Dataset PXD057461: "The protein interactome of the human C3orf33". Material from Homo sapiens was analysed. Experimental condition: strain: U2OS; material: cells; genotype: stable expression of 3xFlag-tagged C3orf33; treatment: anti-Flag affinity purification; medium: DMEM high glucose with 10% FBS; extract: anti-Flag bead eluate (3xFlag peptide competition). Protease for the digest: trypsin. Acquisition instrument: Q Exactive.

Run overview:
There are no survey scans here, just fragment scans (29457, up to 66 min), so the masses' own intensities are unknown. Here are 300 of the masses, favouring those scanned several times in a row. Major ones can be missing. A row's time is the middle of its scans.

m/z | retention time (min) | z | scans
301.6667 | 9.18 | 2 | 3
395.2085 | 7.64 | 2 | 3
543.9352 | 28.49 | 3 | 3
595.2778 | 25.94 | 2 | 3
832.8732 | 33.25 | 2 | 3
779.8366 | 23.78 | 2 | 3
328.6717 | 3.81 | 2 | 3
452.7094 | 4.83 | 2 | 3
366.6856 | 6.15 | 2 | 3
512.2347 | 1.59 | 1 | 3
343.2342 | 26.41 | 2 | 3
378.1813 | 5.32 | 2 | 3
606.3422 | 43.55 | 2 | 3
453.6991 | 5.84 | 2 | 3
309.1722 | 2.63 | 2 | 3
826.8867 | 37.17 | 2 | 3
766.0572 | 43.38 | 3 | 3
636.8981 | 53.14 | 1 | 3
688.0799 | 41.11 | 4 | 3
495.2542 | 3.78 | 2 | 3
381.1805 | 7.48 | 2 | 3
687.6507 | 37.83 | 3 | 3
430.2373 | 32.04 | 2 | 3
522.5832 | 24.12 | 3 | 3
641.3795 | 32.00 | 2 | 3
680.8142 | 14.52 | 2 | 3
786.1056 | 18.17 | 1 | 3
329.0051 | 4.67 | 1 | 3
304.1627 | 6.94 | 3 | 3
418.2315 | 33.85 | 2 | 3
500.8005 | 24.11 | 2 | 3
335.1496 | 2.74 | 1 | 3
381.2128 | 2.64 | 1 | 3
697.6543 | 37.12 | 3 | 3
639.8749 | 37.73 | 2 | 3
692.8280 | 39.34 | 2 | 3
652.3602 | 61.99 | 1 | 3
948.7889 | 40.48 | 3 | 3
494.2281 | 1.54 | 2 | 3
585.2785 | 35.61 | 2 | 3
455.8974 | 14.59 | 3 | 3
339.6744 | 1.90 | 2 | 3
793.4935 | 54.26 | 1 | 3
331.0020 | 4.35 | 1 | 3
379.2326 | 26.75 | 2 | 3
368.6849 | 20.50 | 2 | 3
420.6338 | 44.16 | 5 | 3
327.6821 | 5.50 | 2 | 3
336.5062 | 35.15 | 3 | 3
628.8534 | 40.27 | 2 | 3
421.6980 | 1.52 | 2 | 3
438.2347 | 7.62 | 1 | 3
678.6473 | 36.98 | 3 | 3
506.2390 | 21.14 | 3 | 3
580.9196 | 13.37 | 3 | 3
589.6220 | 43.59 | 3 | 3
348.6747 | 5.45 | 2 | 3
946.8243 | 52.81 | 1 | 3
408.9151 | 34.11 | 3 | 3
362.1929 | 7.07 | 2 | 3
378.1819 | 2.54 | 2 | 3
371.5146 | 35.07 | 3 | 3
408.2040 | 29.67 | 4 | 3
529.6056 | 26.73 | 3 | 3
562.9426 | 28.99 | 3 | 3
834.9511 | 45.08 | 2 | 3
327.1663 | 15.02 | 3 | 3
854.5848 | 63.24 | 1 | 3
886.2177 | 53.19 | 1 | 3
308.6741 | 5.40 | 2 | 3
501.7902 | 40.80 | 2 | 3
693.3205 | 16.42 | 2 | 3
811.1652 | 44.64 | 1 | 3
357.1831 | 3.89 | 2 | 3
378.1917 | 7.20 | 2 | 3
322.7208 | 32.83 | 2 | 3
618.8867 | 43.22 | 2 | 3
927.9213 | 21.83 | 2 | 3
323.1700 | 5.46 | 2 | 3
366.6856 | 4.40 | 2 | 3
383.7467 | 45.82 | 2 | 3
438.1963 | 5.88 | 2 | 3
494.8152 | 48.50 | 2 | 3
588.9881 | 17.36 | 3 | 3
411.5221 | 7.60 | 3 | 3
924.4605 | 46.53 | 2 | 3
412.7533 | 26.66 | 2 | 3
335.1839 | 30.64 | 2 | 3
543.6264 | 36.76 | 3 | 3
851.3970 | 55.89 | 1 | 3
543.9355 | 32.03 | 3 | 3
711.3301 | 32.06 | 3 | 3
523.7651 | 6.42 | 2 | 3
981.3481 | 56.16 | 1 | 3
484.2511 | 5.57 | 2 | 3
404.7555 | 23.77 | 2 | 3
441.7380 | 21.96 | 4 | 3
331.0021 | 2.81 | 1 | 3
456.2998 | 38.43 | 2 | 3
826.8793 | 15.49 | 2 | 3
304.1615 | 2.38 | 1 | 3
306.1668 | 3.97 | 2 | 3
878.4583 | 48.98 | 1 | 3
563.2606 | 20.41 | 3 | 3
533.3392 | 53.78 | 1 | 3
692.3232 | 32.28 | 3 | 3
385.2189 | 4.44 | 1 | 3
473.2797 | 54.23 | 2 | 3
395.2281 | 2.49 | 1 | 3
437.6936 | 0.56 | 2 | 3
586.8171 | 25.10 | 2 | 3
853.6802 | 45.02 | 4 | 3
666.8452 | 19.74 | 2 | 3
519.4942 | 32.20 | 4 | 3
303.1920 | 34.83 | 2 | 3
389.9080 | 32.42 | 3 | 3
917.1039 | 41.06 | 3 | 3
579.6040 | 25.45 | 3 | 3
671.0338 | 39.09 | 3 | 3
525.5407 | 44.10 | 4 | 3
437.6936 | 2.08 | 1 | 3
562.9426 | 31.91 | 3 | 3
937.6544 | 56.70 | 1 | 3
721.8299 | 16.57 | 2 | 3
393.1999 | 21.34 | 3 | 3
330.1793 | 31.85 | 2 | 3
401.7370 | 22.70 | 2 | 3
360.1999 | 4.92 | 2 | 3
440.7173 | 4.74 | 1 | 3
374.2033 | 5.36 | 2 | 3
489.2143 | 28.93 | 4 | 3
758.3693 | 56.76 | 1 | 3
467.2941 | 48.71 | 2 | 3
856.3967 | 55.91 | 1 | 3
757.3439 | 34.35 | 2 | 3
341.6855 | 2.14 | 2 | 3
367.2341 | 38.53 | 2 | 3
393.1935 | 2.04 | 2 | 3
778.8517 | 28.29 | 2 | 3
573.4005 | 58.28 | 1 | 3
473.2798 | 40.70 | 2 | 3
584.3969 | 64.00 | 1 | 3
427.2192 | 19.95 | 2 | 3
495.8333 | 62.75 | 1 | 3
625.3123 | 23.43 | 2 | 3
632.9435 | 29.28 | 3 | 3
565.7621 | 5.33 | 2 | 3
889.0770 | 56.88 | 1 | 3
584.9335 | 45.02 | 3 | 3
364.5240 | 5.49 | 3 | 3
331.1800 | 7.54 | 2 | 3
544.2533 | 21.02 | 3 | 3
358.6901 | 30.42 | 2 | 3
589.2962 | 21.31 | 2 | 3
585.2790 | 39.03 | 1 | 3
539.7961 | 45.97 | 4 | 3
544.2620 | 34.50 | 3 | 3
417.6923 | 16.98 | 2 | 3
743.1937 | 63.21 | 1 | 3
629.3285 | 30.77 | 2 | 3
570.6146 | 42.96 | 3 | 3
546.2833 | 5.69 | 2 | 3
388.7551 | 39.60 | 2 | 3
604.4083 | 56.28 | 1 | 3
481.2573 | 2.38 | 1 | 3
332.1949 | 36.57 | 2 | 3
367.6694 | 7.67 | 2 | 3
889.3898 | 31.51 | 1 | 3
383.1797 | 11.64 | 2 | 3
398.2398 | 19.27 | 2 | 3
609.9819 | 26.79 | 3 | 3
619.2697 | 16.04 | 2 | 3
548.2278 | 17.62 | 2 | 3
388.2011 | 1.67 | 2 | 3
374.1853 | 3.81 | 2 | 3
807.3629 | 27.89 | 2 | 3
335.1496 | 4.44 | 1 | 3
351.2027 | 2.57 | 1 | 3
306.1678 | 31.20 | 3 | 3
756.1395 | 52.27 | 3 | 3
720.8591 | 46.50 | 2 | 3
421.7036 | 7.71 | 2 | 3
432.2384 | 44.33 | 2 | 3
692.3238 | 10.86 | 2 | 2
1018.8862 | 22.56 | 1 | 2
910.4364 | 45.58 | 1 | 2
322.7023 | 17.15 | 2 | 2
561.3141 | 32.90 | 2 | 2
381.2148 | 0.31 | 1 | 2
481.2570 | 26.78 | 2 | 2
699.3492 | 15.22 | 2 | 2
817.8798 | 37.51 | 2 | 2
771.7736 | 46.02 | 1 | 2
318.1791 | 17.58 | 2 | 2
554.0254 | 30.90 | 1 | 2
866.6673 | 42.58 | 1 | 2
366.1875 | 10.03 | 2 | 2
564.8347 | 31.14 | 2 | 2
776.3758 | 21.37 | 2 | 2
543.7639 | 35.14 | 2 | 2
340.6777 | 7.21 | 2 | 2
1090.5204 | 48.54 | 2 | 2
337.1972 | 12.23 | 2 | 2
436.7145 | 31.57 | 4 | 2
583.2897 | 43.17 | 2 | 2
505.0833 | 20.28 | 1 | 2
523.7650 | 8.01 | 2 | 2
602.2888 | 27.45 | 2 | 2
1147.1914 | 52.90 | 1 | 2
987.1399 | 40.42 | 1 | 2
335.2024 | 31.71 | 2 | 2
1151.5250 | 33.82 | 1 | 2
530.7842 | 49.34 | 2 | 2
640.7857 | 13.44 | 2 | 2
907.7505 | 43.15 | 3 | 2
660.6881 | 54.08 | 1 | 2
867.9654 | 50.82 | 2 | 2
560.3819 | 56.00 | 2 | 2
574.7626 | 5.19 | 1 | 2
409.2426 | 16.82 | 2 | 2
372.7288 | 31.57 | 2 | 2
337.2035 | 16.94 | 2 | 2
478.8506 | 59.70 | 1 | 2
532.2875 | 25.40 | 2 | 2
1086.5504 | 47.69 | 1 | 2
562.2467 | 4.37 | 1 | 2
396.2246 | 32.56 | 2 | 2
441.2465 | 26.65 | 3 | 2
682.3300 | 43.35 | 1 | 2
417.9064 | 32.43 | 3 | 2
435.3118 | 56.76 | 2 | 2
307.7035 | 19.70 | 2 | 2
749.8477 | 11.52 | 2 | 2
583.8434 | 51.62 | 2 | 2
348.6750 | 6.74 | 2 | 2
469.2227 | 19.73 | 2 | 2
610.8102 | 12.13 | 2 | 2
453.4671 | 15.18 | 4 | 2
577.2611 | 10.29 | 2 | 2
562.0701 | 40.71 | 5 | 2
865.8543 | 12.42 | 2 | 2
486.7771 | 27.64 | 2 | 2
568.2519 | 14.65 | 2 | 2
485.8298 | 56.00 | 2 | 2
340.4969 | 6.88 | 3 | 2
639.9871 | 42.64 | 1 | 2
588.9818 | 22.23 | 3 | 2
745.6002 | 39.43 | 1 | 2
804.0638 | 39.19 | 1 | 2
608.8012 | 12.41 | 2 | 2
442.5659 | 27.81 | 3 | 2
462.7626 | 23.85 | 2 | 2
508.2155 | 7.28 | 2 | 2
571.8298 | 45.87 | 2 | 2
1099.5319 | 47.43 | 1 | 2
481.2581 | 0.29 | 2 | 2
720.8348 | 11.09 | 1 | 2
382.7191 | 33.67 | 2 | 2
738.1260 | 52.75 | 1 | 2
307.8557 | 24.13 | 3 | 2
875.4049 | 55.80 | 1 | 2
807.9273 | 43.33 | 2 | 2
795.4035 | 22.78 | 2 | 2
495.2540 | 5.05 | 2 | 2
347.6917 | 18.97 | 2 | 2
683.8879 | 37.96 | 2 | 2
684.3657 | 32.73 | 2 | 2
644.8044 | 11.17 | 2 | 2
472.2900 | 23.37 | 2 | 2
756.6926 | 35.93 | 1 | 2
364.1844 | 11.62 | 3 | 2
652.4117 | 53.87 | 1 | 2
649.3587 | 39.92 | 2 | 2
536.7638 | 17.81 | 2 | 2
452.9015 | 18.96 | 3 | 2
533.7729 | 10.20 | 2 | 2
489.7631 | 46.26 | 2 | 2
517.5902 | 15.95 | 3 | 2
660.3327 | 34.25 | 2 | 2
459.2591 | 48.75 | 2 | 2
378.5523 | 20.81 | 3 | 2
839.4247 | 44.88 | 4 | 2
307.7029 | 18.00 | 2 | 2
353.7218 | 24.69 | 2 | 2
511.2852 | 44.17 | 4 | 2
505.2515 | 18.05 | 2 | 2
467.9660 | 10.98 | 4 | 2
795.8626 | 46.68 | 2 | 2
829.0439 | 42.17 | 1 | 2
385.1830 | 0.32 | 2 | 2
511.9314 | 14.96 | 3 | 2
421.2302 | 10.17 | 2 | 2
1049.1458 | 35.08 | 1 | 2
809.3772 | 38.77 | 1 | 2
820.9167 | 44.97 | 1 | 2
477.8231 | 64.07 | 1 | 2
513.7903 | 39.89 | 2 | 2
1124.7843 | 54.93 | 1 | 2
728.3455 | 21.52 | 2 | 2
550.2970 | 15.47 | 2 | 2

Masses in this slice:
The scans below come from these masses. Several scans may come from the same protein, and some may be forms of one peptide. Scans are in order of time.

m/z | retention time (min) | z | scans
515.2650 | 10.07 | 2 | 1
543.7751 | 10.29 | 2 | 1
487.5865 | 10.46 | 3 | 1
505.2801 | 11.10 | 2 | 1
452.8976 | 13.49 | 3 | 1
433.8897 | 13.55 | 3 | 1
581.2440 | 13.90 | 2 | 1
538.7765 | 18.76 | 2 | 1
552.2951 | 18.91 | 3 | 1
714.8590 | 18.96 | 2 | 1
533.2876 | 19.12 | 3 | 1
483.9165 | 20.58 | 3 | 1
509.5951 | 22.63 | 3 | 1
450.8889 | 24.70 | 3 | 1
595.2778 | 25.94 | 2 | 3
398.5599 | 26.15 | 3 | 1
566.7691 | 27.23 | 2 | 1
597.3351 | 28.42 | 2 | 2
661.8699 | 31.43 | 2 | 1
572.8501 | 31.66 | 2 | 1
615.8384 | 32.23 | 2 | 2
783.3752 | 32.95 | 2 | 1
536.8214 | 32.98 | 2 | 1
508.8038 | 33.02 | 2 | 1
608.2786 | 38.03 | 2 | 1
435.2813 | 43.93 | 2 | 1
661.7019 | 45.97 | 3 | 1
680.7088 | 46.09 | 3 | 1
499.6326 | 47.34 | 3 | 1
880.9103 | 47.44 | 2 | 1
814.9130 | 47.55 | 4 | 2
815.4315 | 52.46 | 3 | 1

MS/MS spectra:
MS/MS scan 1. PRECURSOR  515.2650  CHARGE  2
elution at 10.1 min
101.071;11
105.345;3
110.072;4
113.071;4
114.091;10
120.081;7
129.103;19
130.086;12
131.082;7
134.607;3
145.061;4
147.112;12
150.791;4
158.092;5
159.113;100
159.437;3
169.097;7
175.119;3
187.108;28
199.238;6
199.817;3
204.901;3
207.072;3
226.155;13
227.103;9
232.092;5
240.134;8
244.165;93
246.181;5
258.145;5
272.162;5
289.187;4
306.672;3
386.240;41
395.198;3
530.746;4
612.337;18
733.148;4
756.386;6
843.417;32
Identified fragments: 147.112 [y1 +K], 289.187 [y3 +AA], 386.240 [y4 +P], 258.145 [y5²⁺ +E], 612.337 [y6 +P], 306.672 [y6²⁺], 756.386 [y8 +GS], 843.417 [y9 +S], 187.108 [b2 +SV], 129.103 [y1-H2O], 130.086 [y1-NH3], 272.162 [y3-NH3], 169.097 [b2-H2O], 159.113 [a2], 145.061 [int SG], 227.103 [int PE], 232.092 [int SGS], 240.134 [int PAA]
Sequences that fit: {"SVSGSPEPAAK": "99%"}
Protein: Serine/arginine repetitive matrix protein 1 (SRRM1, Q8IYB3)

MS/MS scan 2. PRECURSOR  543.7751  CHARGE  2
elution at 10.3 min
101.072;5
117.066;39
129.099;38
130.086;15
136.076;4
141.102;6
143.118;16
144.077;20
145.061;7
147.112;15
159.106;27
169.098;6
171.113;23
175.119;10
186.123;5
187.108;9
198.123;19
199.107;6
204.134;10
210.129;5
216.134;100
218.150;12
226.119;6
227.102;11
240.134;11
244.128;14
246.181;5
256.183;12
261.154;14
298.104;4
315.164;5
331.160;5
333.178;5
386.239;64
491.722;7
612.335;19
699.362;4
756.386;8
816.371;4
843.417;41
Compared with scan 1, this peptide measures about 57.02 Da heavier. Recurring here: scan 1's y1, y4, y6, y8 and y9. Moved by the same mass: scan 1's b2 to 244.128.
Identified fragments: 147.112 [y1 +K], 218.150 [y2 +A], 386.239 [y4 +PA], 612.335 [y6 +PE], 699.362 [y7 +S], 756.386 [y8 +G], 843.417 [y9 +S], 145.061 [b1 +[+57.0215]-S], 244.128 [b2 +V], 331.160 [b3 +S], 130.086 [y1-NH3], 226.119 [b2-H2O], 117.066 [a1], 216.134 [a2], 141.102 [int PA-CO], 169.098 [int PA], 187.108 [int VS], 199.107 [int PE-CO], 227.102 [int PE], 240.134 [int PAA]
Sequences that fit: {"[+57.0215]-SVSGSPEPAAK": "80%"}
Protein: Serine/arginine repetitive matrix protein 1 (SRRM1, Q8IYB3), if the peptide is right

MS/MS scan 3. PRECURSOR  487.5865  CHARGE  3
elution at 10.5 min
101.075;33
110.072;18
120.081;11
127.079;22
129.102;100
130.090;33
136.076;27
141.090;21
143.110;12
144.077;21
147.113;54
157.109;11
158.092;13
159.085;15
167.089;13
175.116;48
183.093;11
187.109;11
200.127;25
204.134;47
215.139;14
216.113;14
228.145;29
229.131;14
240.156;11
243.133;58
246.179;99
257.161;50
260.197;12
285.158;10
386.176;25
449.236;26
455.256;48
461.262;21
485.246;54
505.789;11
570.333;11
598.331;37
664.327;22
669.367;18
Identified fragments: 147.113 [y1 +K], 204.134 [y2 +G], 449.236 [y5 +SGT], 664.327 [y7 +SQ], 386.176 [b3 +[+57.0215]-GRD], 485.246 [b4 +V], 598.331 [b5 +I], 669.367 [b6 +A], 129.102 [y1-H2O], 187.109 [y2-NH3], 216.113 [y5-H2O²⁺], 570.333 [a5]
Sequences that fit: {"[+57.0215]-GRDVIAQSQSGTGK": "65%", "GRD[+57.0215]VIAQSQSGTGK": "5%"}
Protein: Eukaryotic initiation factor 4A-III (EIF4A3, P38919), if the peptide is right

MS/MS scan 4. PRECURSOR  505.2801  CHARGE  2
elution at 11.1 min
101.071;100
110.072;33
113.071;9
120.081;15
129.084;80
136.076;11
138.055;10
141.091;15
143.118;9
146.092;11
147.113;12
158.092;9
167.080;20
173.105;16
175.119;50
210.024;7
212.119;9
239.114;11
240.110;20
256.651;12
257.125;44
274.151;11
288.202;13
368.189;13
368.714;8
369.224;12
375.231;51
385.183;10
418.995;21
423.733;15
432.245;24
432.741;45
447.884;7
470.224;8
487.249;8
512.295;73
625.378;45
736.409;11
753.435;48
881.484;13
Identified fragments: 175.119 [y1 +R], 288.202 [y2 +I], 375.231 [y3 +S], 512.295 [y4 +H], 256.651 [y4²⁺], 625.378 [y5 +I], 753.435 [y6 +Q], 881.484 [y7 +Q], 257.125 [b3 +GAQ], 385.183 [b4 +Q], 158.092 [y1-NH3], 736.409 [y6-NH3], 368.714 [y6-NH3²⁺], 432.245 [y7-H2O²⁺], 432.741 [y7-NH3²⁺], 239.114 [b3-H2O], 101.071 [a2], 110.072 [immonium H]
Sequences that fit: {"GAQQIHSIR": "99%"}
Protein: Transcriptional repressor p66-alpha (GATAD2A, Q86YP4)

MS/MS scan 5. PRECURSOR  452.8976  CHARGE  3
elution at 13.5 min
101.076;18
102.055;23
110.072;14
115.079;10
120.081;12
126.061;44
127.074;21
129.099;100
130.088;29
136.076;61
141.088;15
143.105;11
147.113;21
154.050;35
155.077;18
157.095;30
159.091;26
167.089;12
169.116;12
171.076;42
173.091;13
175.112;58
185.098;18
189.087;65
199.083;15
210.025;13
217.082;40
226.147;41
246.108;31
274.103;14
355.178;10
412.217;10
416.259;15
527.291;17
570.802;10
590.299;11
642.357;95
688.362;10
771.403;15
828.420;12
Identified fragments: 416.259 [y3 +QLR], 642.357 [y5 +PE], 828.420 [y6 +E[+57.0215]], 527.291 [y8²⁺ +PK], 570.802 [y9²⁺ +S], 217.082 [b2 +SE], 189.087 [a2], 412.217 [int PKE[+57.0215]], 102.055 [immonium E]
Sequences that fit: {"SESPKE[+57.0215]PEQLR": "45%", "SESPK[+57.0215]EPEQLR": "25%"}
Protein: Heterogeneous nuclear ribonucleoprotein A1 (HNRNPA1, P09651) (or a close relative), if the peptide is right

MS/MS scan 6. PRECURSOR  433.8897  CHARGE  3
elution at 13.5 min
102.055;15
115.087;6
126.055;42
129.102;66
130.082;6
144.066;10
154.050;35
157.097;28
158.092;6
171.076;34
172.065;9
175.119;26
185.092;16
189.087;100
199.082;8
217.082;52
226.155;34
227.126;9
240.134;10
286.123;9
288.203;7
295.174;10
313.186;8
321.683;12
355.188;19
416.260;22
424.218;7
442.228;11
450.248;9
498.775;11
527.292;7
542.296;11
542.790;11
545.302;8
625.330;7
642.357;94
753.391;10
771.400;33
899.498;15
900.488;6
Identified fragments: 175.119 [y1 +R], 288.203 [y2 +L], 416.260 [y3 +Q], 545.302 [y4 +E], 642.357 [y5 +P], 321.683 [y5²⁺], 771.400 [y6 +E], 899.498 [y7 +K], 450.248 [y7²⁺], 498.775 [y8²⁺ +P], 542.296 [y9²⁺ +S], 217.082 [b2 +SE], 158.092 [y1-NH3], 527.292 [y4-H2O], 625.330 [y5-NH3], 753.391 [y6-H2O], 189.087 [a2], 157.097 [int SP-CO], 185.092 [int SP], 226.155 [int PK], 295.174 [int SPK-H2O], 313.186 [int SPK], 442.228 [int ESPK], 102.055 [immonium E]
Sequences that fit: {"SESPKEPEQLR": "99%"}
Protein: Heterogeneous nuclear ribonucleoprotein A1 (HNRNPA1, P09651) (or a close relative)

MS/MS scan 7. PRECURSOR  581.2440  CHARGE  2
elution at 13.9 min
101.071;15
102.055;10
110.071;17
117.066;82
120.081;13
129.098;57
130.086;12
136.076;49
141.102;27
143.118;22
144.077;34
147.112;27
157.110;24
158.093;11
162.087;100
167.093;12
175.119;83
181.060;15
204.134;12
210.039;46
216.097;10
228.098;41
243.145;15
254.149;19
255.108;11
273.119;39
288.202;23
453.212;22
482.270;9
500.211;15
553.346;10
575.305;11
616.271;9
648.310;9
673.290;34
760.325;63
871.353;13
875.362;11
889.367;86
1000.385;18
Identified fragments: 175.119 [y1 +R], 453.212 [y3 +YD], 616.271 [y4 +Y], 673.290 [y5 +G], 760.325 [y6 +S], 889.367 [y7 +E], 273.119 [b2 +[+57.0215]-SQ], 157.110 [y1-H2O], 158.093 [y1-NH3], 871.353 [y7-H2O], 500.211 [y8-H2O²⁺], 255.108 [b2-H2O], 117.066 [a1], 101.071 [immonium Q], 102.055 [immonium E], 136.076 [immonium Y]
Sequences that fit: {"[+57.0215]-SQESGYYDR": "70%"}
Protein: Matrin-3 (MATR3, P43243), if the peptide is right

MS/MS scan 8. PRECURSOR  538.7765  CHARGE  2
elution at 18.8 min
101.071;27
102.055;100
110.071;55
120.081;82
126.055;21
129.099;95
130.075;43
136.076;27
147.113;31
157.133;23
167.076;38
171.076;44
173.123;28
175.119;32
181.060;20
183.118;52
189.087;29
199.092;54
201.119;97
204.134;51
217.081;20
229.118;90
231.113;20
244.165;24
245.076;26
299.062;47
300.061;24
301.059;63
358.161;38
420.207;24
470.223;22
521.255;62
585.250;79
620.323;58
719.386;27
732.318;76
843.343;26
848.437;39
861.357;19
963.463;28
Identified fragments: 147.113 [y1 +K], 204.134 [y2 +G], 420.207 [y4 +SE], 521.255 [y5 +T], 620.323 [y6 +V], 719.386 [y7 +V], 848.437 [y8 +E], 963.463 [y9 +D], 229.118 [b2 +LD], 358.161 [b3 +E], 102.055 [immonium E]
Sequences that fit: {"LDEVVTSEGK": "99%"}
Protein: Lysine-specific demethylase 4C (KDM4C, Q9H3R0)

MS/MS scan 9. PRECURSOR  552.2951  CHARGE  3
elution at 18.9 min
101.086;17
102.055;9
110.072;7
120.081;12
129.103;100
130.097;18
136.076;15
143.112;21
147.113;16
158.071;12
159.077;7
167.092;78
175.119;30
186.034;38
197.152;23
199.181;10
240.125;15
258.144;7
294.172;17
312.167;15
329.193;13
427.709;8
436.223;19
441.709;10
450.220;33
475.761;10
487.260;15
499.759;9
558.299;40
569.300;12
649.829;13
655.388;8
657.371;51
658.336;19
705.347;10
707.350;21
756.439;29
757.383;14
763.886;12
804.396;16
Identified fragments: 175.119 [y1 +R], 329.193 [y3 +PG], 487.260 [y5 +GT], 558.299 [y6 +A], 657.371 [y7 +V], 756.439 [y8 +V], 475.761 [y9²⁺ +H[+57.0215]], 649.829 [y12²⁺ +YGQ], 707.350 [y13²⁺ +D], 763.886 [y14²⁺ +L], 705.347 [b6], 450.220 [b7²⁺ +H[+57.0215]], 499.759 [b8²⁺ +V], 312.167 [y3-NH3], 441.709 [b7-NH3²⁺], 159.077 [int GT], 110.072 [immonium H], 136.076 [immonium Y]
Sequences that fit: {"KLDYGQH[+57.0215]VVAGTPGR": "90%"}
Protein: Eukaryotic initiation factor 4A-III (EIF4A3, P38919)

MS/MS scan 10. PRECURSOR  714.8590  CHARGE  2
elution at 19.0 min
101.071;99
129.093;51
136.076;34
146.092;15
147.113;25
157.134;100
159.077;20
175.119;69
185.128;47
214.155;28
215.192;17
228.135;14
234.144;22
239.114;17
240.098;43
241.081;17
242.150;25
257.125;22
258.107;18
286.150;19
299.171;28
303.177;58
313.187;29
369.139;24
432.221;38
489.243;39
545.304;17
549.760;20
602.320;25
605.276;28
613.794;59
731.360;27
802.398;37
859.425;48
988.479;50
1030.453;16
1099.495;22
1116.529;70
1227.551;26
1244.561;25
Identified fragments: 175.119 [y1 +R], 303.177 [y2 +Q], 432.221 [y3 +E], 545.304 [y4 +I], 731.360 [y5 +E[+57.0215]], 859.425 [y6 +Q], 988.479 [y7 +E], 1116.529 [y8 +Q], 185.128 [b2 +AL], 313.187 [b3 +Q], 286.150 [y2-NH3], 1099.495 [y8-NH3], 549.760 [y8-H2O²⁺], 1227.551 [y9-NH3], 613.794 [y9-H2O²⁺], 157.134 [a2], 214.155 [int LQ-CO], 240.098 [int QE-H2O], 242.150 [int LQ], 257.125 [int QQ], 258.107 [int QE], 101.071 [immonium Q]
Sequences that fit: {"ALQQEQE[+57.0215]IEQR": "45%", "ALQQEQEIE[+57.0215]QR": "25%"}
Protein: Transcriptional repressor p66-alpha (GATAD2A, Q86YP4) (or a close relative), if the peptide is right

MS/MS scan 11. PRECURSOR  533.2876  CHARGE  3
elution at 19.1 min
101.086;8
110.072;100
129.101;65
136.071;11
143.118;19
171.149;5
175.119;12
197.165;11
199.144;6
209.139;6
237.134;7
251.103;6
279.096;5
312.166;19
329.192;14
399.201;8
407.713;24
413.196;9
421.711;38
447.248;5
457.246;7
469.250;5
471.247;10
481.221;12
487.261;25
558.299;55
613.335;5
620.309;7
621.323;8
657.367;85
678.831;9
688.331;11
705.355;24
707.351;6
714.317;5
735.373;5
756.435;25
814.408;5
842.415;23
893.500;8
Compared with scan 9, this peptide measures about 57.02 Da lighter. Recurring here: that scan's b6, y1, y3, y5, y6, y7 and y8. Moved by the same mass, divided by the ion's charge: scan 9's b7²⁺ to 421.711, b8²⁺ to 471.247, y9²⁺ to 447.248, y12²⁺ to 621.323, y13²⁺ to 678.831.
Identified fragments: 175.119 [y1 +R], 329.192 [y3 +PG], 487.261 [y5 +GT], 558.299 [y6 +A], 657.367 [y7 +V], 756.435 [y8 +V], 893.500 [y9 +H], 447.248 [y9²⁺], 621.323 [y12²⁺ +YGQ], 678.831 [y13²⁺ +D], 735.373 [y14²⁺ +L], 705.355 [b6], 842.415 [b7 +H], 421.711 [b7²⁺], 471.247 [b8²⁺ +V], 312.166 [y3-NH3], 469.250 [y5-H2O], 688.331 [b6-NH3], 413.196 [b7-NH3²⁺], 171.149 [int VV-CO], 199.144 [int VV], 209.139 [int HV-CO], 237.134 [int HV], 251.103 [int DY-CO], 279.096 [int DY], 110.072 [immonium H]
Sequences that fit: {"KLDYGQHVVAGTPGR": "99%"}
Protein: Eukaryotic initiation factor 4A-III (EIF4A3, P38919)

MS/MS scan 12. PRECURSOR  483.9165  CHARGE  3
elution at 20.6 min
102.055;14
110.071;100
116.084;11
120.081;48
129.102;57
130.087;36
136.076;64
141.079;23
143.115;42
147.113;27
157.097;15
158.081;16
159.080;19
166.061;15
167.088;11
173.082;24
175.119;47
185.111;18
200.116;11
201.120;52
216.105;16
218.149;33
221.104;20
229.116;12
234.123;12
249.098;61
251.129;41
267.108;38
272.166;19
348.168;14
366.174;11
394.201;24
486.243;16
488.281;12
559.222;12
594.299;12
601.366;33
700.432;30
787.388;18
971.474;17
Identified fragments: 175.119 [y1 +R], 787.388 [y6], 394.201 [y6²⁺], 971.474 [y8 +PS], 486.243 [y8²⁺], 229.116 [b2 +DL], 201.120 [a2], 102.055 [immonium E], 110.071 [immonium H]
Sequences that fit: {"DLLHPSPEEEKR": "90%"}
Protein: Small ribosomal subunit protein eS27 (RPS27, P42677)

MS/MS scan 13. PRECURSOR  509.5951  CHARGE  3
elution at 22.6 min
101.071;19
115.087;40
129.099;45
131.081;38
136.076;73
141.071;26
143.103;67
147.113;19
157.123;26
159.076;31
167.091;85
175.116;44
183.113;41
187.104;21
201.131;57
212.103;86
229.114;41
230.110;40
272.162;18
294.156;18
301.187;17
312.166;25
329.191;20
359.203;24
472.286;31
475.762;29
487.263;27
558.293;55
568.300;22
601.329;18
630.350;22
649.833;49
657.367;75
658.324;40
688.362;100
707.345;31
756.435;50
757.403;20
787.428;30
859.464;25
Compared with scan 11, the neutral mass is about 71.08 Da lighter. Recurring here: that scan's y1, y3, y5, y6, y7 and y8.
Identified fragments: 175.116 [y1 +R], 329.191 [y3 +PG], 487.263 [y5 +GT], 558.293 [y6 +A], 657.367 [y7 +V], 756.435 [y8 +V], 475.762 [y9²⁺ +H[+57.0215]], 568.300 [y11²⁺ +GQ], 649.833 [y12²⁺ +Y], 707.345 [y13²⁺ +D], 229.114 [b2 +LD], 312.166 [y3-NH3], 101.071 [immonium Q], 136.076 [immonium Y]
Sequences that fit: {"LDYGQH[+57.0215]VVAGTPGR": "90%"}
Protein: Eukaryotic initiation factor 4A-III (EIF4A3, P38919)

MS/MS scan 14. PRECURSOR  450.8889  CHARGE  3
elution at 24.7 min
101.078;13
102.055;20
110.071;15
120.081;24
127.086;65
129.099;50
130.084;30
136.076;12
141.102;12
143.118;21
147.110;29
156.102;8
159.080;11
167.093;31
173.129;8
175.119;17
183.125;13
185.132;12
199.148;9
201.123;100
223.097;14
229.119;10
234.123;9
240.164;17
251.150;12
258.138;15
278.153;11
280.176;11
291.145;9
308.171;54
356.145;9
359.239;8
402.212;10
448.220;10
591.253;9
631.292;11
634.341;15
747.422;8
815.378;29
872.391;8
Identified fragments: 631.292 [y5], 815.378 [y7 +PS], 229.119 [b2 +DL], 308.171 [b5-H2O²⁺], 201.123 [a2], 356.145 [int PEE], 102.055 [immonium E], 110.071 [immonium H]
Sequences that fit: {"DLLH[+57.0215]PSPEEEK": "40%"}
Protein: Small ribosomal subunit protein eS27 (RPS27, P42677), if the peptide is right

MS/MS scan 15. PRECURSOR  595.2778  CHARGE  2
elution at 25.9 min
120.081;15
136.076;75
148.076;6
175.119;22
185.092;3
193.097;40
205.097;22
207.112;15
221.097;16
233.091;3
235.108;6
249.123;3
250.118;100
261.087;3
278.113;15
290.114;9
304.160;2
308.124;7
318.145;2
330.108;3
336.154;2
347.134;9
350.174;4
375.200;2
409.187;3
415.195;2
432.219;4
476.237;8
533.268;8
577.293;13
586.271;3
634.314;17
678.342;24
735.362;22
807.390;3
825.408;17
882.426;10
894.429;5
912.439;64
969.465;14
Identified fragments: 175.119 [y1 +R], 304.160 [y2 +E], 375.200 [y3 +A], 577.293 [y5 +TT], 678.342 [y6 +T], 825.408 [y7 +F], 912.439 [y8 +S], 278.113 [b2 +[+57.0215]-GY], 807.390 [y7-H2O], 894.429 [y8-H2O], 347.134 [b3-H2O], 250.118 [a2], 586.271 [parent-H2O²⁺], 207.112 [int SF-CO], 235.108 [int SF], 249.123 [int FT], 318.145 [int SFT-H2O], 336.154 [int SFT], 120.081 [immonium F], 136.076 [immonium Y]
Sequences that fit: {"[+57.0215]-GYSFTTTAER": "70%"}
Protein: Actin, cytoplasmic 2 (ACTG1, P63261) (or a close relative), if the peptide is right

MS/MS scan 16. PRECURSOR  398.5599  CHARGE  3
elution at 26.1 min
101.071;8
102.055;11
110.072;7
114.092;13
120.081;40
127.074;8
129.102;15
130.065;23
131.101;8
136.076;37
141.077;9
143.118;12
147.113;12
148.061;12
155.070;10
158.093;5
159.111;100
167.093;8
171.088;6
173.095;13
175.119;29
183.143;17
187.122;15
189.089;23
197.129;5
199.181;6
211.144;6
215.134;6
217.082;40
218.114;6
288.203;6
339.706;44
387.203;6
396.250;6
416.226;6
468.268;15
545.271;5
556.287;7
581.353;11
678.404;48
Identified fragments: 175.119 [y1 +R], 468.268 [y3 +VH[+57.0215]], 581.353 [y4 +I], 678.404 [y5 +P], 339.706 [y5²⁺], 396.250 [y6²⁺ +L], 158.093 [y1-NH3], 159.111 [a2], 189.089 [int SE-CO], 211.144 [int LP], 217.082 [int SE], 102.055 [immonium E], 110.072 [immonium H]
Sequences that fit: {"SVSELPIVH[+57.0215]R": "75%"}

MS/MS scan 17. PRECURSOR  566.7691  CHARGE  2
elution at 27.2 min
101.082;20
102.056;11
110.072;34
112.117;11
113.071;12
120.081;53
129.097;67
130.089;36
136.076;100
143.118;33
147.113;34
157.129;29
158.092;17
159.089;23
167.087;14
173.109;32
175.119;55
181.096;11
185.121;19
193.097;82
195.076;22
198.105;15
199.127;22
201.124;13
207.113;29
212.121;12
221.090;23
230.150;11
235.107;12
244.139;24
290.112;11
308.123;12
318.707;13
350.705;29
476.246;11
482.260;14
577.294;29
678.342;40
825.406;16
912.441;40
Identified fragments: 175.119 [y1 +R], 476.246 [y4 +TAE], 577.294 [y5 +T], 678.342 [y6 +T], 825.406 [y7 +F], 912.441 [y8 +S], 221.090 [b2 +GY], 308.123 [b3 +S], 158.092 [y1-NH3], 290.112 [b3-H2O], 193.097 [a2], 207.113 [int SF-CO], 235.107 [int SF], 102.056 [immonium E], 120.081 [immonium F], 136.076 [immonium Y]
Sequences that fit: {"GYSFTTTAER": "99%"}
Protein: Actin, cytoplasmic 2 (ACTG1, P63261) (or a close relative)

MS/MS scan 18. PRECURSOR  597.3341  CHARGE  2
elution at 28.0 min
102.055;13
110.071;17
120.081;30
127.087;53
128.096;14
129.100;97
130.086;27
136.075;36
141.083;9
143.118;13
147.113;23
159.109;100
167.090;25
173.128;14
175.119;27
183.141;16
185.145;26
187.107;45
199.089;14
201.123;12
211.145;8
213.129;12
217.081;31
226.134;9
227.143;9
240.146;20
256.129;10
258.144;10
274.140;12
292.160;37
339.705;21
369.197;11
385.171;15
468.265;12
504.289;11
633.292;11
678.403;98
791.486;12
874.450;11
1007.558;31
Identified fragments: 175.119 [y1 +R], 369.197 [y2 +H[+57.0215]], 468.265 [y3 +V], 678.403 [y5 +PI], 339.705 [y5²⁺], 791.486 [y6 +L], 1007.558 [y8 +SE], 504.289 [y8²⁺], 187.107 [b2 +SV], 274.140 [b3 +S], 256.129 [b3-H2O], 385.171 [b4-H2O], 102.055 [immonium E], 110.071 [immonium H]
Sequences that fit: {"SVSELPIVH[+57.0215]R": "90%"}

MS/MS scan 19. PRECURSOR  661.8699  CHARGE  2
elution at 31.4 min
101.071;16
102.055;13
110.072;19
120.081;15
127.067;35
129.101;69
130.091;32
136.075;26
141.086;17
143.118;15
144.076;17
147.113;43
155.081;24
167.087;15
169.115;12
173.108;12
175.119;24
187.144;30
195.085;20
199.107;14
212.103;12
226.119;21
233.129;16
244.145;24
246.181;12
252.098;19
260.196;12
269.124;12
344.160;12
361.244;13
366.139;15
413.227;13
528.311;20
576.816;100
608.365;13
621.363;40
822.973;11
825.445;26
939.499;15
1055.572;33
Identified fragments: 147.113 [y1 +K], 246.181 [y2 +V], 1055.572 [y10], 576.816 [y11²⁺ +P], 129.101 [y1-H2O], 143.118 [a2], 101.071 [immonium Q], 102.055 [immonium E]
Sequences that fit: {"LGPPAEGEVVQVK": "90%"}
Protein: Lysine-specific demethylase 4C (KDM4C, Q9H3R0)

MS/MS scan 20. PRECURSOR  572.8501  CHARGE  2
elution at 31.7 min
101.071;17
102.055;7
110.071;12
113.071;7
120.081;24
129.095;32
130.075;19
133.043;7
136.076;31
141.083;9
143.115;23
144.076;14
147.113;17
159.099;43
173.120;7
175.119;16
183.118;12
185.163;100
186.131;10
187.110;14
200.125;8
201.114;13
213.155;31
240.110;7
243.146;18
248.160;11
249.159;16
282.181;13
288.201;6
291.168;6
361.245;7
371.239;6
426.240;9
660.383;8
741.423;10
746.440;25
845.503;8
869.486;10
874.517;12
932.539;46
Identified fragments: 147.113 [y1 +K], 248.160 [y2 +T], 361.245 [y3 +I], 746.440 [y7], 845.503 [y8 +V], 932.539 [y9 +S], 282.181 [b3-H2O], 185.163 [a2], 101.071 [immonium Q]
Sequences that fit: {"VISVGQTVITK": "99%"}
Protein: Lysine-specific demethylase 4C (KDM4C, Q9H3R0)

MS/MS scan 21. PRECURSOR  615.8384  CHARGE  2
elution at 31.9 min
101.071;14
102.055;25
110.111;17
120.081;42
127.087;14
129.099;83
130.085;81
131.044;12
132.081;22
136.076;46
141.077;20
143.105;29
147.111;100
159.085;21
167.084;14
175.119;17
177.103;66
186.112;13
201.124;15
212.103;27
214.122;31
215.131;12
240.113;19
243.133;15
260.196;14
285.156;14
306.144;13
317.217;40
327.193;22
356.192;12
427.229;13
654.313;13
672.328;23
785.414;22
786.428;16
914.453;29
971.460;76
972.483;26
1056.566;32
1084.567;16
Identified fragments: 147.111 [y1 +K], 260.196 [y2 +I], 317.217 [y3 +G], 672.328 [b5], 785.414 [b6 +L], 914.453 [b7 +E], 1084.567 [b9 +GI], 130.085 [y1-NH3], 1056.566 [y9-H2O], 654.313 [b5-H2O], 102.055 [immonium E]
Sequences that fit: {"RDE[+57.0215]LTLEGIK": "25%", "[+57.0215]-RDELTLEGIK": "20%", "RD[+57.0215]ELTLEGIK": "15%"}
Protein: Eukaryotic initiation factor 4A-III (EIF4A3, P38919), if the peptide is right

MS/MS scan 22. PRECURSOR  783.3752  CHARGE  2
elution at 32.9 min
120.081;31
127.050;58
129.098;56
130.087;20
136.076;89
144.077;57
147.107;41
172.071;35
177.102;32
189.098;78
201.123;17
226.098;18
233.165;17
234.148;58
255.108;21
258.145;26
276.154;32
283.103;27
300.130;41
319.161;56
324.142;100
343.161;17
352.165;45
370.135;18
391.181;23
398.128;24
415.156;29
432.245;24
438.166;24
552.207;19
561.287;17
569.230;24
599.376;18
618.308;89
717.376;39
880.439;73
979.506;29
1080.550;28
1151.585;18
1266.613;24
Identified fragments: 276.154 [y2 +EK], 391.181 [y3 +D], 561.287 [y5 +GL], 618.308 [y6 +G], 717.376 [y7 +V], 880.439 [y8 +Y], 979.506 [y9 +V], 1080.550 [y10 +T], 1151.585 [y11 +A], 1266.613 [y12 +D], 172.071 [b1 +[+57.0215]-N], 300.130 [b2 +Q], 415.156 [b3 +D], 130.087 [y1-NH3], 258.145 [y2-H2O], 283.103 [b2-NH3], 398.128 [b3-NH3], 569.230 [b5-H2O], 144.077 [a1], 201.123 [int TV], 343.161 [int GGLD], 136.076 [immonium Y]
Sequences that fit: {"[+57.0215]-NQDATVYVGGLDEK": "75%"}
Protein: Splicing factor 3B subunit 4 (SF3B4, Q15427), if the peptide is right

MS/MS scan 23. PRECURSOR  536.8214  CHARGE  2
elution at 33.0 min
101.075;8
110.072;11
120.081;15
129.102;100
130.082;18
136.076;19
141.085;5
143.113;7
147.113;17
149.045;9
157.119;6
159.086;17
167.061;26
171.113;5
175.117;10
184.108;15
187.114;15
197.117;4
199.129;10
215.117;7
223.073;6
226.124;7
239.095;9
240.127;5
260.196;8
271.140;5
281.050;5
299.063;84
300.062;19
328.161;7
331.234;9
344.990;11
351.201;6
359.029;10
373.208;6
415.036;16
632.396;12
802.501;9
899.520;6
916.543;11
Identified fragments: 147.113 [y1 +K], 260.196 [y2 +L], 331.234 [y3 +A], 632.396 [y6 +TTV], 802.501 [y8 +GL], 916.543 [y9 +N], 271.140 [b2 +[+57.0215]-VN], 328.161 [b3 +G], 899.520 [y9-NH3], 129.102 [a1], 373.208 [int GLTT]
Sequences that fit: {"[+57.0215]-VNGLTTVALK": "90%"}
Protein: Transcriptional repressor p66-alpha (GATAD2A, Q86YP4)

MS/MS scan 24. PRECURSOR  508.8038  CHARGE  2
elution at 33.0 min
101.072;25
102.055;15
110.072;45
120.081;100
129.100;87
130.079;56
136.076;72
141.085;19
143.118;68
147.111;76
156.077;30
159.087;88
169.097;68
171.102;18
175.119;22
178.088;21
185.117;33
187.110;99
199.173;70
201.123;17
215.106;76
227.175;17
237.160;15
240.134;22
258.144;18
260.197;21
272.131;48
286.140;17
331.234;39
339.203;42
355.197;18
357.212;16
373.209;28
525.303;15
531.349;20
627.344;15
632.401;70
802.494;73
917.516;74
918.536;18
Against scan 23, this peptide measures about 56.04 Da lighter. The peaks in common include that scan's y1, y2, y3, y6 and y8. Moved by the same mass: scan 23's b2 to 215.106.
Identified fragments: 147.111 [y1 +K], 260.197 [y2 +L], 331.234 [y3 +A], 531.349 [y5 +TV], 632.401 [y6 +T], 802.494 [y8 +GL], 917.516 [y9 +N[+0.9840]], 215.106 [b2 +VN[+0.9840]], 187.110 [a2], 286.140 [int N[+0.9840]GL], 373.209 [int GLTT]
Sequences that fit: {"VN[+0.9840]GLTTVALK": "99%"}
Protein: Transcriptional repressor p66-alpha (GATAD2A, Q86YP4)

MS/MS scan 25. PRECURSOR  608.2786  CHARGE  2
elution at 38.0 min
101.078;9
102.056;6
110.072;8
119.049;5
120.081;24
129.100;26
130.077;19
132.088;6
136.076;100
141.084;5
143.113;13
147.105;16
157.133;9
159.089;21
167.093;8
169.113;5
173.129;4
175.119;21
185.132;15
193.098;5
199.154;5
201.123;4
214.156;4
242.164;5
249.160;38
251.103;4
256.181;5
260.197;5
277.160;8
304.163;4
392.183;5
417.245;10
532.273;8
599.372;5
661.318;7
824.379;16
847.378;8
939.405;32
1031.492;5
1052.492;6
Identified fragments: 175.119 [y1 +R], 304.163 [y2 +E], 417.245 [y3 +L], 532.273 [y4 +D], 661.318 [y5 +E], 824.379 [y6 +Y], 939.405 [y7 +D], 1052.492 [y8 +L], 392.183 [b3 +YLD], 249.160 [a2], 102.056 [immonium E], 136.076 [immonium Y]
Sequences that fit: {"YLDYEDLER": "99%"}
Protein: Lysine-specific demethylase 4C (KDM4C, Q9H3R0)

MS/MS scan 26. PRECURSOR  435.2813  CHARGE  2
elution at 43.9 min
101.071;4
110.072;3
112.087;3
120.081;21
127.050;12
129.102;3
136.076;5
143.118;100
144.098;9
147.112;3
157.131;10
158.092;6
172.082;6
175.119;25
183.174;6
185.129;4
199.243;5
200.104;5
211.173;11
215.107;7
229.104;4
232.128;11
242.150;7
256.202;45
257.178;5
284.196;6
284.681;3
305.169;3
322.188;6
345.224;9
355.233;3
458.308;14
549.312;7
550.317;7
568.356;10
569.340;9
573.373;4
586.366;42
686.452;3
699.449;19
Identified fragments: 175.119 [y1 +R], 458.308 [y4 +GLL], 586.366 [y5 +Q], 699.449 [y6 +L], 284.196 [b3 +GLL], 158.092 [y1-NH3], 569.340 [y5-NH3], 143.118 [a2], 256.202 [a3], 242.150 [int LQ], 355.233 [int LLQ], 101.071 [immonium Q], 112.087 [immonium R-NH3]
Sequences that fit: {"GLLQGLLR": "95%"}
Protein: Solute carrier family 13 member 4 (SLC13A4, Q9UKG4)

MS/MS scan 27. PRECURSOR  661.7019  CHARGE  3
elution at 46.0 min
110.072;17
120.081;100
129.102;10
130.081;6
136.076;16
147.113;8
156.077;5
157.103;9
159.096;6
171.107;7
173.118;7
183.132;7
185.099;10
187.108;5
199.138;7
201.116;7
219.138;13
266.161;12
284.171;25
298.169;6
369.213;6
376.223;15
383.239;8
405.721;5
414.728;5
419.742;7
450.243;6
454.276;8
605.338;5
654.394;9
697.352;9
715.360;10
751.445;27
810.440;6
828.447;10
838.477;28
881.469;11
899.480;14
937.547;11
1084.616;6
Identified fragments: 147.113 [y1 +K], 284.171 [y2 +H], 383.239 [y3 +V], 454.276 [y4 +A], 654.394 [y6 +SL], 751.445 [y7 +P], 376.223 [y7²⁺], 838.477 [y8 +S], 419.742 [y8²⁺], 937.547 [y9 +V], 1084.616 [y10 +F], 715.360 [b8], 828.447 [b9 +L], 899.480 [b10 +A], 129.102 [y1-H2O], 266.161 [y2-H2O], 697.352 [b8-H2O], 810.440 [b9-H2O], 881.469 [b10-H2O], 187.108 [int VS], 369.213 [int PSLA], 605.338 [int PSLAVH], 110.072 [immonium H], 120.081 [immonium F]
Sequences that fit: {"TPLSTGGTLAFVSPSLAVHK": "98%"}
Protein: Transcriptional repressor p66-alpha (GATAD2A, Q86YP4)

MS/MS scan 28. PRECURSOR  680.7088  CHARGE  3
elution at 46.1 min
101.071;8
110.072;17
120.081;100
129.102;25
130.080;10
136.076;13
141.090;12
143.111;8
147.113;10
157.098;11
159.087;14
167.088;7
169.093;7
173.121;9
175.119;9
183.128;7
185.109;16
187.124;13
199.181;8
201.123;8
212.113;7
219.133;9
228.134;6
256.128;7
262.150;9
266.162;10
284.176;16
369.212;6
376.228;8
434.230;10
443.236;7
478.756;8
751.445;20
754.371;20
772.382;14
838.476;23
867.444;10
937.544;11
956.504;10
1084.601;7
Identified fragments: 147.113 [y1 +K], 751.445 [y7], 376.228 [y7²⁺], 838.476 [y8 +S], 937.544 [y9 +V], 256.128 [b2 +[+57.0215]-TP], 369.212 [b3 +L], 772.382 [b8], 956.504 [b10 +LA], 129.102 [y1-H2O], 266.162 [y2-H2O], 754.371 [b8-H2O], 228.134 [a2], 201.123 [int LS], 110.072 [immonium H], 120.081 [immonium F]
Sequences that fit: {"[+57.0215]-TPLSTGGTLAFVSPSLAVHK": "35%"}
Protein: Transcriptional repressor p66-alpha (GATAD2A, Q86YP4), if the peptide is right

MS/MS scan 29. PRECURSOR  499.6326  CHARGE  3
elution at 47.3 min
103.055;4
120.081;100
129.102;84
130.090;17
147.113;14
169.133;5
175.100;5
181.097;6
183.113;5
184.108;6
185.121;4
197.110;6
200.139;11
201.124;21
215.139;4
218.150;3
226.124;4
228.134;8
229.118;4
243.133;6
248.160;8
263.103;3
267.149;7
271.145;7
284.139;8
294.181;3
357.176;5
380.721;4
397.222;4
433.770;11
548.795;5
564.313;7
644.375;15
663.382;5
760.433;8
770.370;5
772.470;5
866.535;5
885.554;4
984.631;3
Identified fragments: 147.113 [y1 +K], 248.160 [y2 +T], 644.375 [y5 +PWI], 772.470 [y6 +K], 885.554 [y7 +I], 984.631 [y8 +V], 129.102 [a1], 357.176 [int NLE], 397.222 [int PWI]
Sequences that fit: {"[+57.0215]-VNLEVIKPWITK": "70%"}
Protein: Serine/arginine repetitive matrix protein 1 (SRRM1, Q8IYB3), if the peptide is right

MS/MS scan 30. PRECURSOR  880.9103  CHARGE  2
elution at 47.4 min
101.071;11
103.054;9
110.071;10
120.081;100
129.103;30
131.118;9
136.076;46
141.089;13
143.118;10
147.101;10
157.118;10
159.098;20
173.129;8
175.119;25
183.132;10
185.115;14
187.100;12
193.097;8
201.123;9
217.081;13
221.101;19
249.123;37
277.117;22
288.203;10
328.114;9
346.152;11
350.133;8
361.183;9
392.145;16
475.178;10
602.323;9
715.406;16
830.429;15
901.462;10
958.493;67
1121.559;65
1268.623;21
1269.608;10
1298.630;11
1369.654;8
Identified fragments: 175.119 [y1 +R], 361.183 [y3 +GE], 602.323 [y5 +IQ], 715.406 [y6 +I], 830.429 [y7 +D], 901.462 [y8 +A], 958.493 [y9 +G], 1121.559 [y10 +Y], 1268.623 [y11 +F], 1369.654 [y12 +T], 277.117 [b2 +FE], 392.145 [b3 +D], 475.178 [b4-H2O], 249.123 [a2], 217.081 [int DT], 101.071 [immonium Q], 120.081 [immonium F], 136.076 [immonium Y]
Sequences that fit: {"FEDTFYGADIIQGER": "99%"}
Protein: Lysine-specific demethylase 4C (KDM4C, Q9H3R0)

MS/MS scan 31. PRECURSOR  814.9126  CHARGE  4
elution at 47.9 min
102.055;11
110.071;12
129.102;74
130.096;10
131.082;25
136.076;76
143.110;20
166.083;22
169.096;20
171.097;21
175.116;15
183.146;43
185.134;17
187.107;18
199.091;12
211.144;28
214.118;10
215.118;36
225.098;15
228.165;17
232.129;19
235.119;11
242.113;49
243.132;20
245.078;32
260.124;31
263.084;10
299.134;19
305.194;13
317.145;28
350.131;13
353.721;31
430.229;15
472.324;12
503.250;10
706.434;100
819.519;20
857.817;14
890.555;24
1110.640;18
Identified fragments: 175.116 [y1 +R], 472.324 [y4 +AIL], 305.194 [y5²⁺ +H], 706.434 [y6 +P], 353.721 [y6²⁺], 819.519 [y7 +L], 890.555 [y8 +A], 1110.640 [y10 +GY], 260.124 [b2 +[+57.0215]-TT], 317.145 [b3 +G], 430.229 [b4 +I], 242.113 [b2-H2O], 299.134 [b3-H2O], 131.082 [a1], 232.129 [a2], 211.144 [int PI], 235.119 [int PH], 350.131 [int YEG], 503.250 [int PIYE], 102.055 [immonium E], 110.071 [immonium H], 136.076 [immonium Y]
Sequences that fit: {"[+57.0215]-TTGIVM[+15.9949]DSGDGVTHTVPIYEGYALPHAILR": "40%"}
Protein: Actin, cytoplasmic 2 (ACTG1, P63261) (or a close relative), if the peptide is right

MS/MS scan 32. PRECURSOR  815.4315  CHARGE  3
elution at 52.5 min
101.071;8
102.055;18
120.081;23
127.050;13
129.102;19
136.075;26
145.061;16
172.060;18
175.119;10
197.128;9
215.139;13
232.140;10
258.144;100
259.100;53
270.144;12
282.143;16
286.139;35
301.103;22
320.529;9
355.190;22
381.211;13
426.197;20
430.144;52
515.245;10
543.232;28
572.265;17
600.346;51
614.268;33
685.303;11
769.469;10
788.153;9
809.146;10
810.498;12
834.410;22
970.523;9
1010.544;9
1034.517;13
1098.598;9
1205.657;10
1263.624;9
Identified fragments: 175.119 [y1 +R], 232.140 [y2 +G], 600.346 [y6], 834.410 [y8 +SM[+15.9949]], 1034.517 [y10 +SL], 1263.624 [y12 +TQ], 286.139 [b2 +[+57.0215]-DL], 515.245 [b5 +SAA], 572.265 [b6 +G], 970.523 [y10-CH4SO], 426.197 [b4-H2O], 145.061 [a1], 258.144 [a2], 101.071 [immonium Q]
Sequences that fit: {"[+57.0215]-DLSAAGIGLLAAATQSLSM[+15.9949]PASLGR": "35%"}
Protein: Matrin-3 (MATR3, P43243), if the peptide is right

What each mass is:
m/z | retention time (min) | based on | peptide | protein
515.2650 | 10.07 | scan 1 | SVSGSPEPAAK | SRRM1
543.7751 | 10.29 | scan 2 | [+57.0215]-SVSGSPEPAAK (uncertain) | SRRM1, if the peptide is right
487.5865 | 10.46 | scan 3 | [+57.0215]-GRDVIAQSQSGTGK (uncertain) | EIF4A3, if the peptide is right
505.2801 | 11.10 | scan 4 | GAQQIHSIR | GATAD2A
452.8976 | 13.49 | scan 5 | SESPKE[+57.0215]PEQLR (only a guess) | HNRNPA1 (or a close relative), if the peptide is right
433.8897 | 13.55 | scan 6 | SESPKEPEQLR | HNRNPA1 (or a close relative)
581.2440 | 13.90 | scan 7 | [+57.0215]-SQESGYYDR (uncertain) | MATR3, if the peptide is right
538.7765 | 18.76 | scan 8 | LDEVVTSEGK | KDM4C
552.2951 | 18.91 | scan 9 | KLDYGQH[+57.0215]VVAGTPGR | EIF4A3
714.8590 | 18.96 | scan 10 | ALQQEQE[+57.0215]IEQR (only a guess) | GATAD2A (or a close relative), if the peptide is right
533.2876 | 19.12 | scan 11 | KLDYGQHVVAGTPGR | EIF4A3
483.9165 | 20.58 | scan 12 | DLLHPSPEEEKR | RPS27
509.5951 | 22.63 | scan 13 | LDYGQH[+57.0215]VVAGTPGR | EIF4A3
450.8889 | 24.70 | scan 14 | DLLH[+57.0215]PSPEEEK (only a guess) | RPS27, if the peptide is right
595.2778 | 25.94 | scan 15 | [+57.0215]-GYSFTTTAER (uncertain) | ACTG1 (or a close relative), if the peptide is right
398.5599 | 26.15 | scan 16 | SVSELPIVH[+57.0215]R (uncertain) | -
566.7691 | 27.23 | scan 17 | GYSFTTTAER | ACTG1 (or a close relative)
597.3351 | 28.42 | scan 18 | SVSELPIVH[+57.0215]R | -
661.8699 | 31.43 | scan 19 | LGPPAEGEVVQVK | KDM4C
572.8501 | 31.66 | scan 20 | VISVGQTVITK | KDM4C
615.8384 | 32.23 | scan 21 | RDE[+57.0215]LTLEGIK (only a guess) | EIF4A3, if the peptide is right
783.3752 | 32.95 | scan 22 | [+57.0215]-NQDATVYVGGLDEK (uncertain) | SF3B4, if the peptide is right
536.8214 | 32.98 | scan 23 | [+57.0215]-VNGLTTVALK | GATAD2A
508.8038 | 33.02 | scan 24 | VN[+0.9840]GLTTVALK | GATAD2A
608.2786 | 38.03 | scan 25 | YLDYEDLER | KDM4C
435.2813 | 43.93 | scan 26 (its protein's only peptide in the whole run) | GLLQGLLR | SLC13A4 (rests on one peptide)
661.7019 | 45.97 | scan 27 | TPLSTGGTLAFVSPSLAVHK | GATAD2A
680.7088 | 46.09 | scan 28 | [+57.0215]-TPLSTGGTLAFVSPSLAVHK (only a guess) | GATAD2A, if the peptide is right
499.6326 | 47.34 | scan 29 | [+57.0215]-VNLEVIKPWITK (uncertain) | SRRM1, if the peptide is right
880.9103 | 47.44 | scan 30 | FEDTFYGADIIQGER | KDM4C
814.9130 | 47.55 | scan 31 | [+57.0215]-TTGIVM[+15.9949]DSGDGVTHTVPIYEGYALPHAILR (only a guess) | ACTG1 (or a close relative), if the peptide is right
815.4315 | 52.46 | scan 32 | [+57.0215]-DLSAAGIGLLAAATQSLSM[+15.9949]PASLGR (only a guess) | MATR3, if the peptide is right

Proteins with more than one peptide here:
- Scans 4, 23, 24 and 27: 3 peptides of Transcriptional repressor p66-alpha (GATAD2A, Q86YP4). These scans cover residues 117-126, 250-258 and 586-605 of its 633 residues. Scans 10 and 28 may belong here too.
- Scans 8, 19, 20, 25 and 30: 5 peptides of Lysine-specific demethylase 4C (KDM4C, Q9H3R0). These scans cover residues 113-121, 672-681, 878-888, 934-946 and 1006-1020 of its 1056 residues.
- Scans 9, 11 and 13: 2 peptides of Eukaryotic initiation factor 4A-III (EIF4A3, P38919). These scans cover residues 152-166 of its 411 residues. Scans 3 and 21 may belong here too.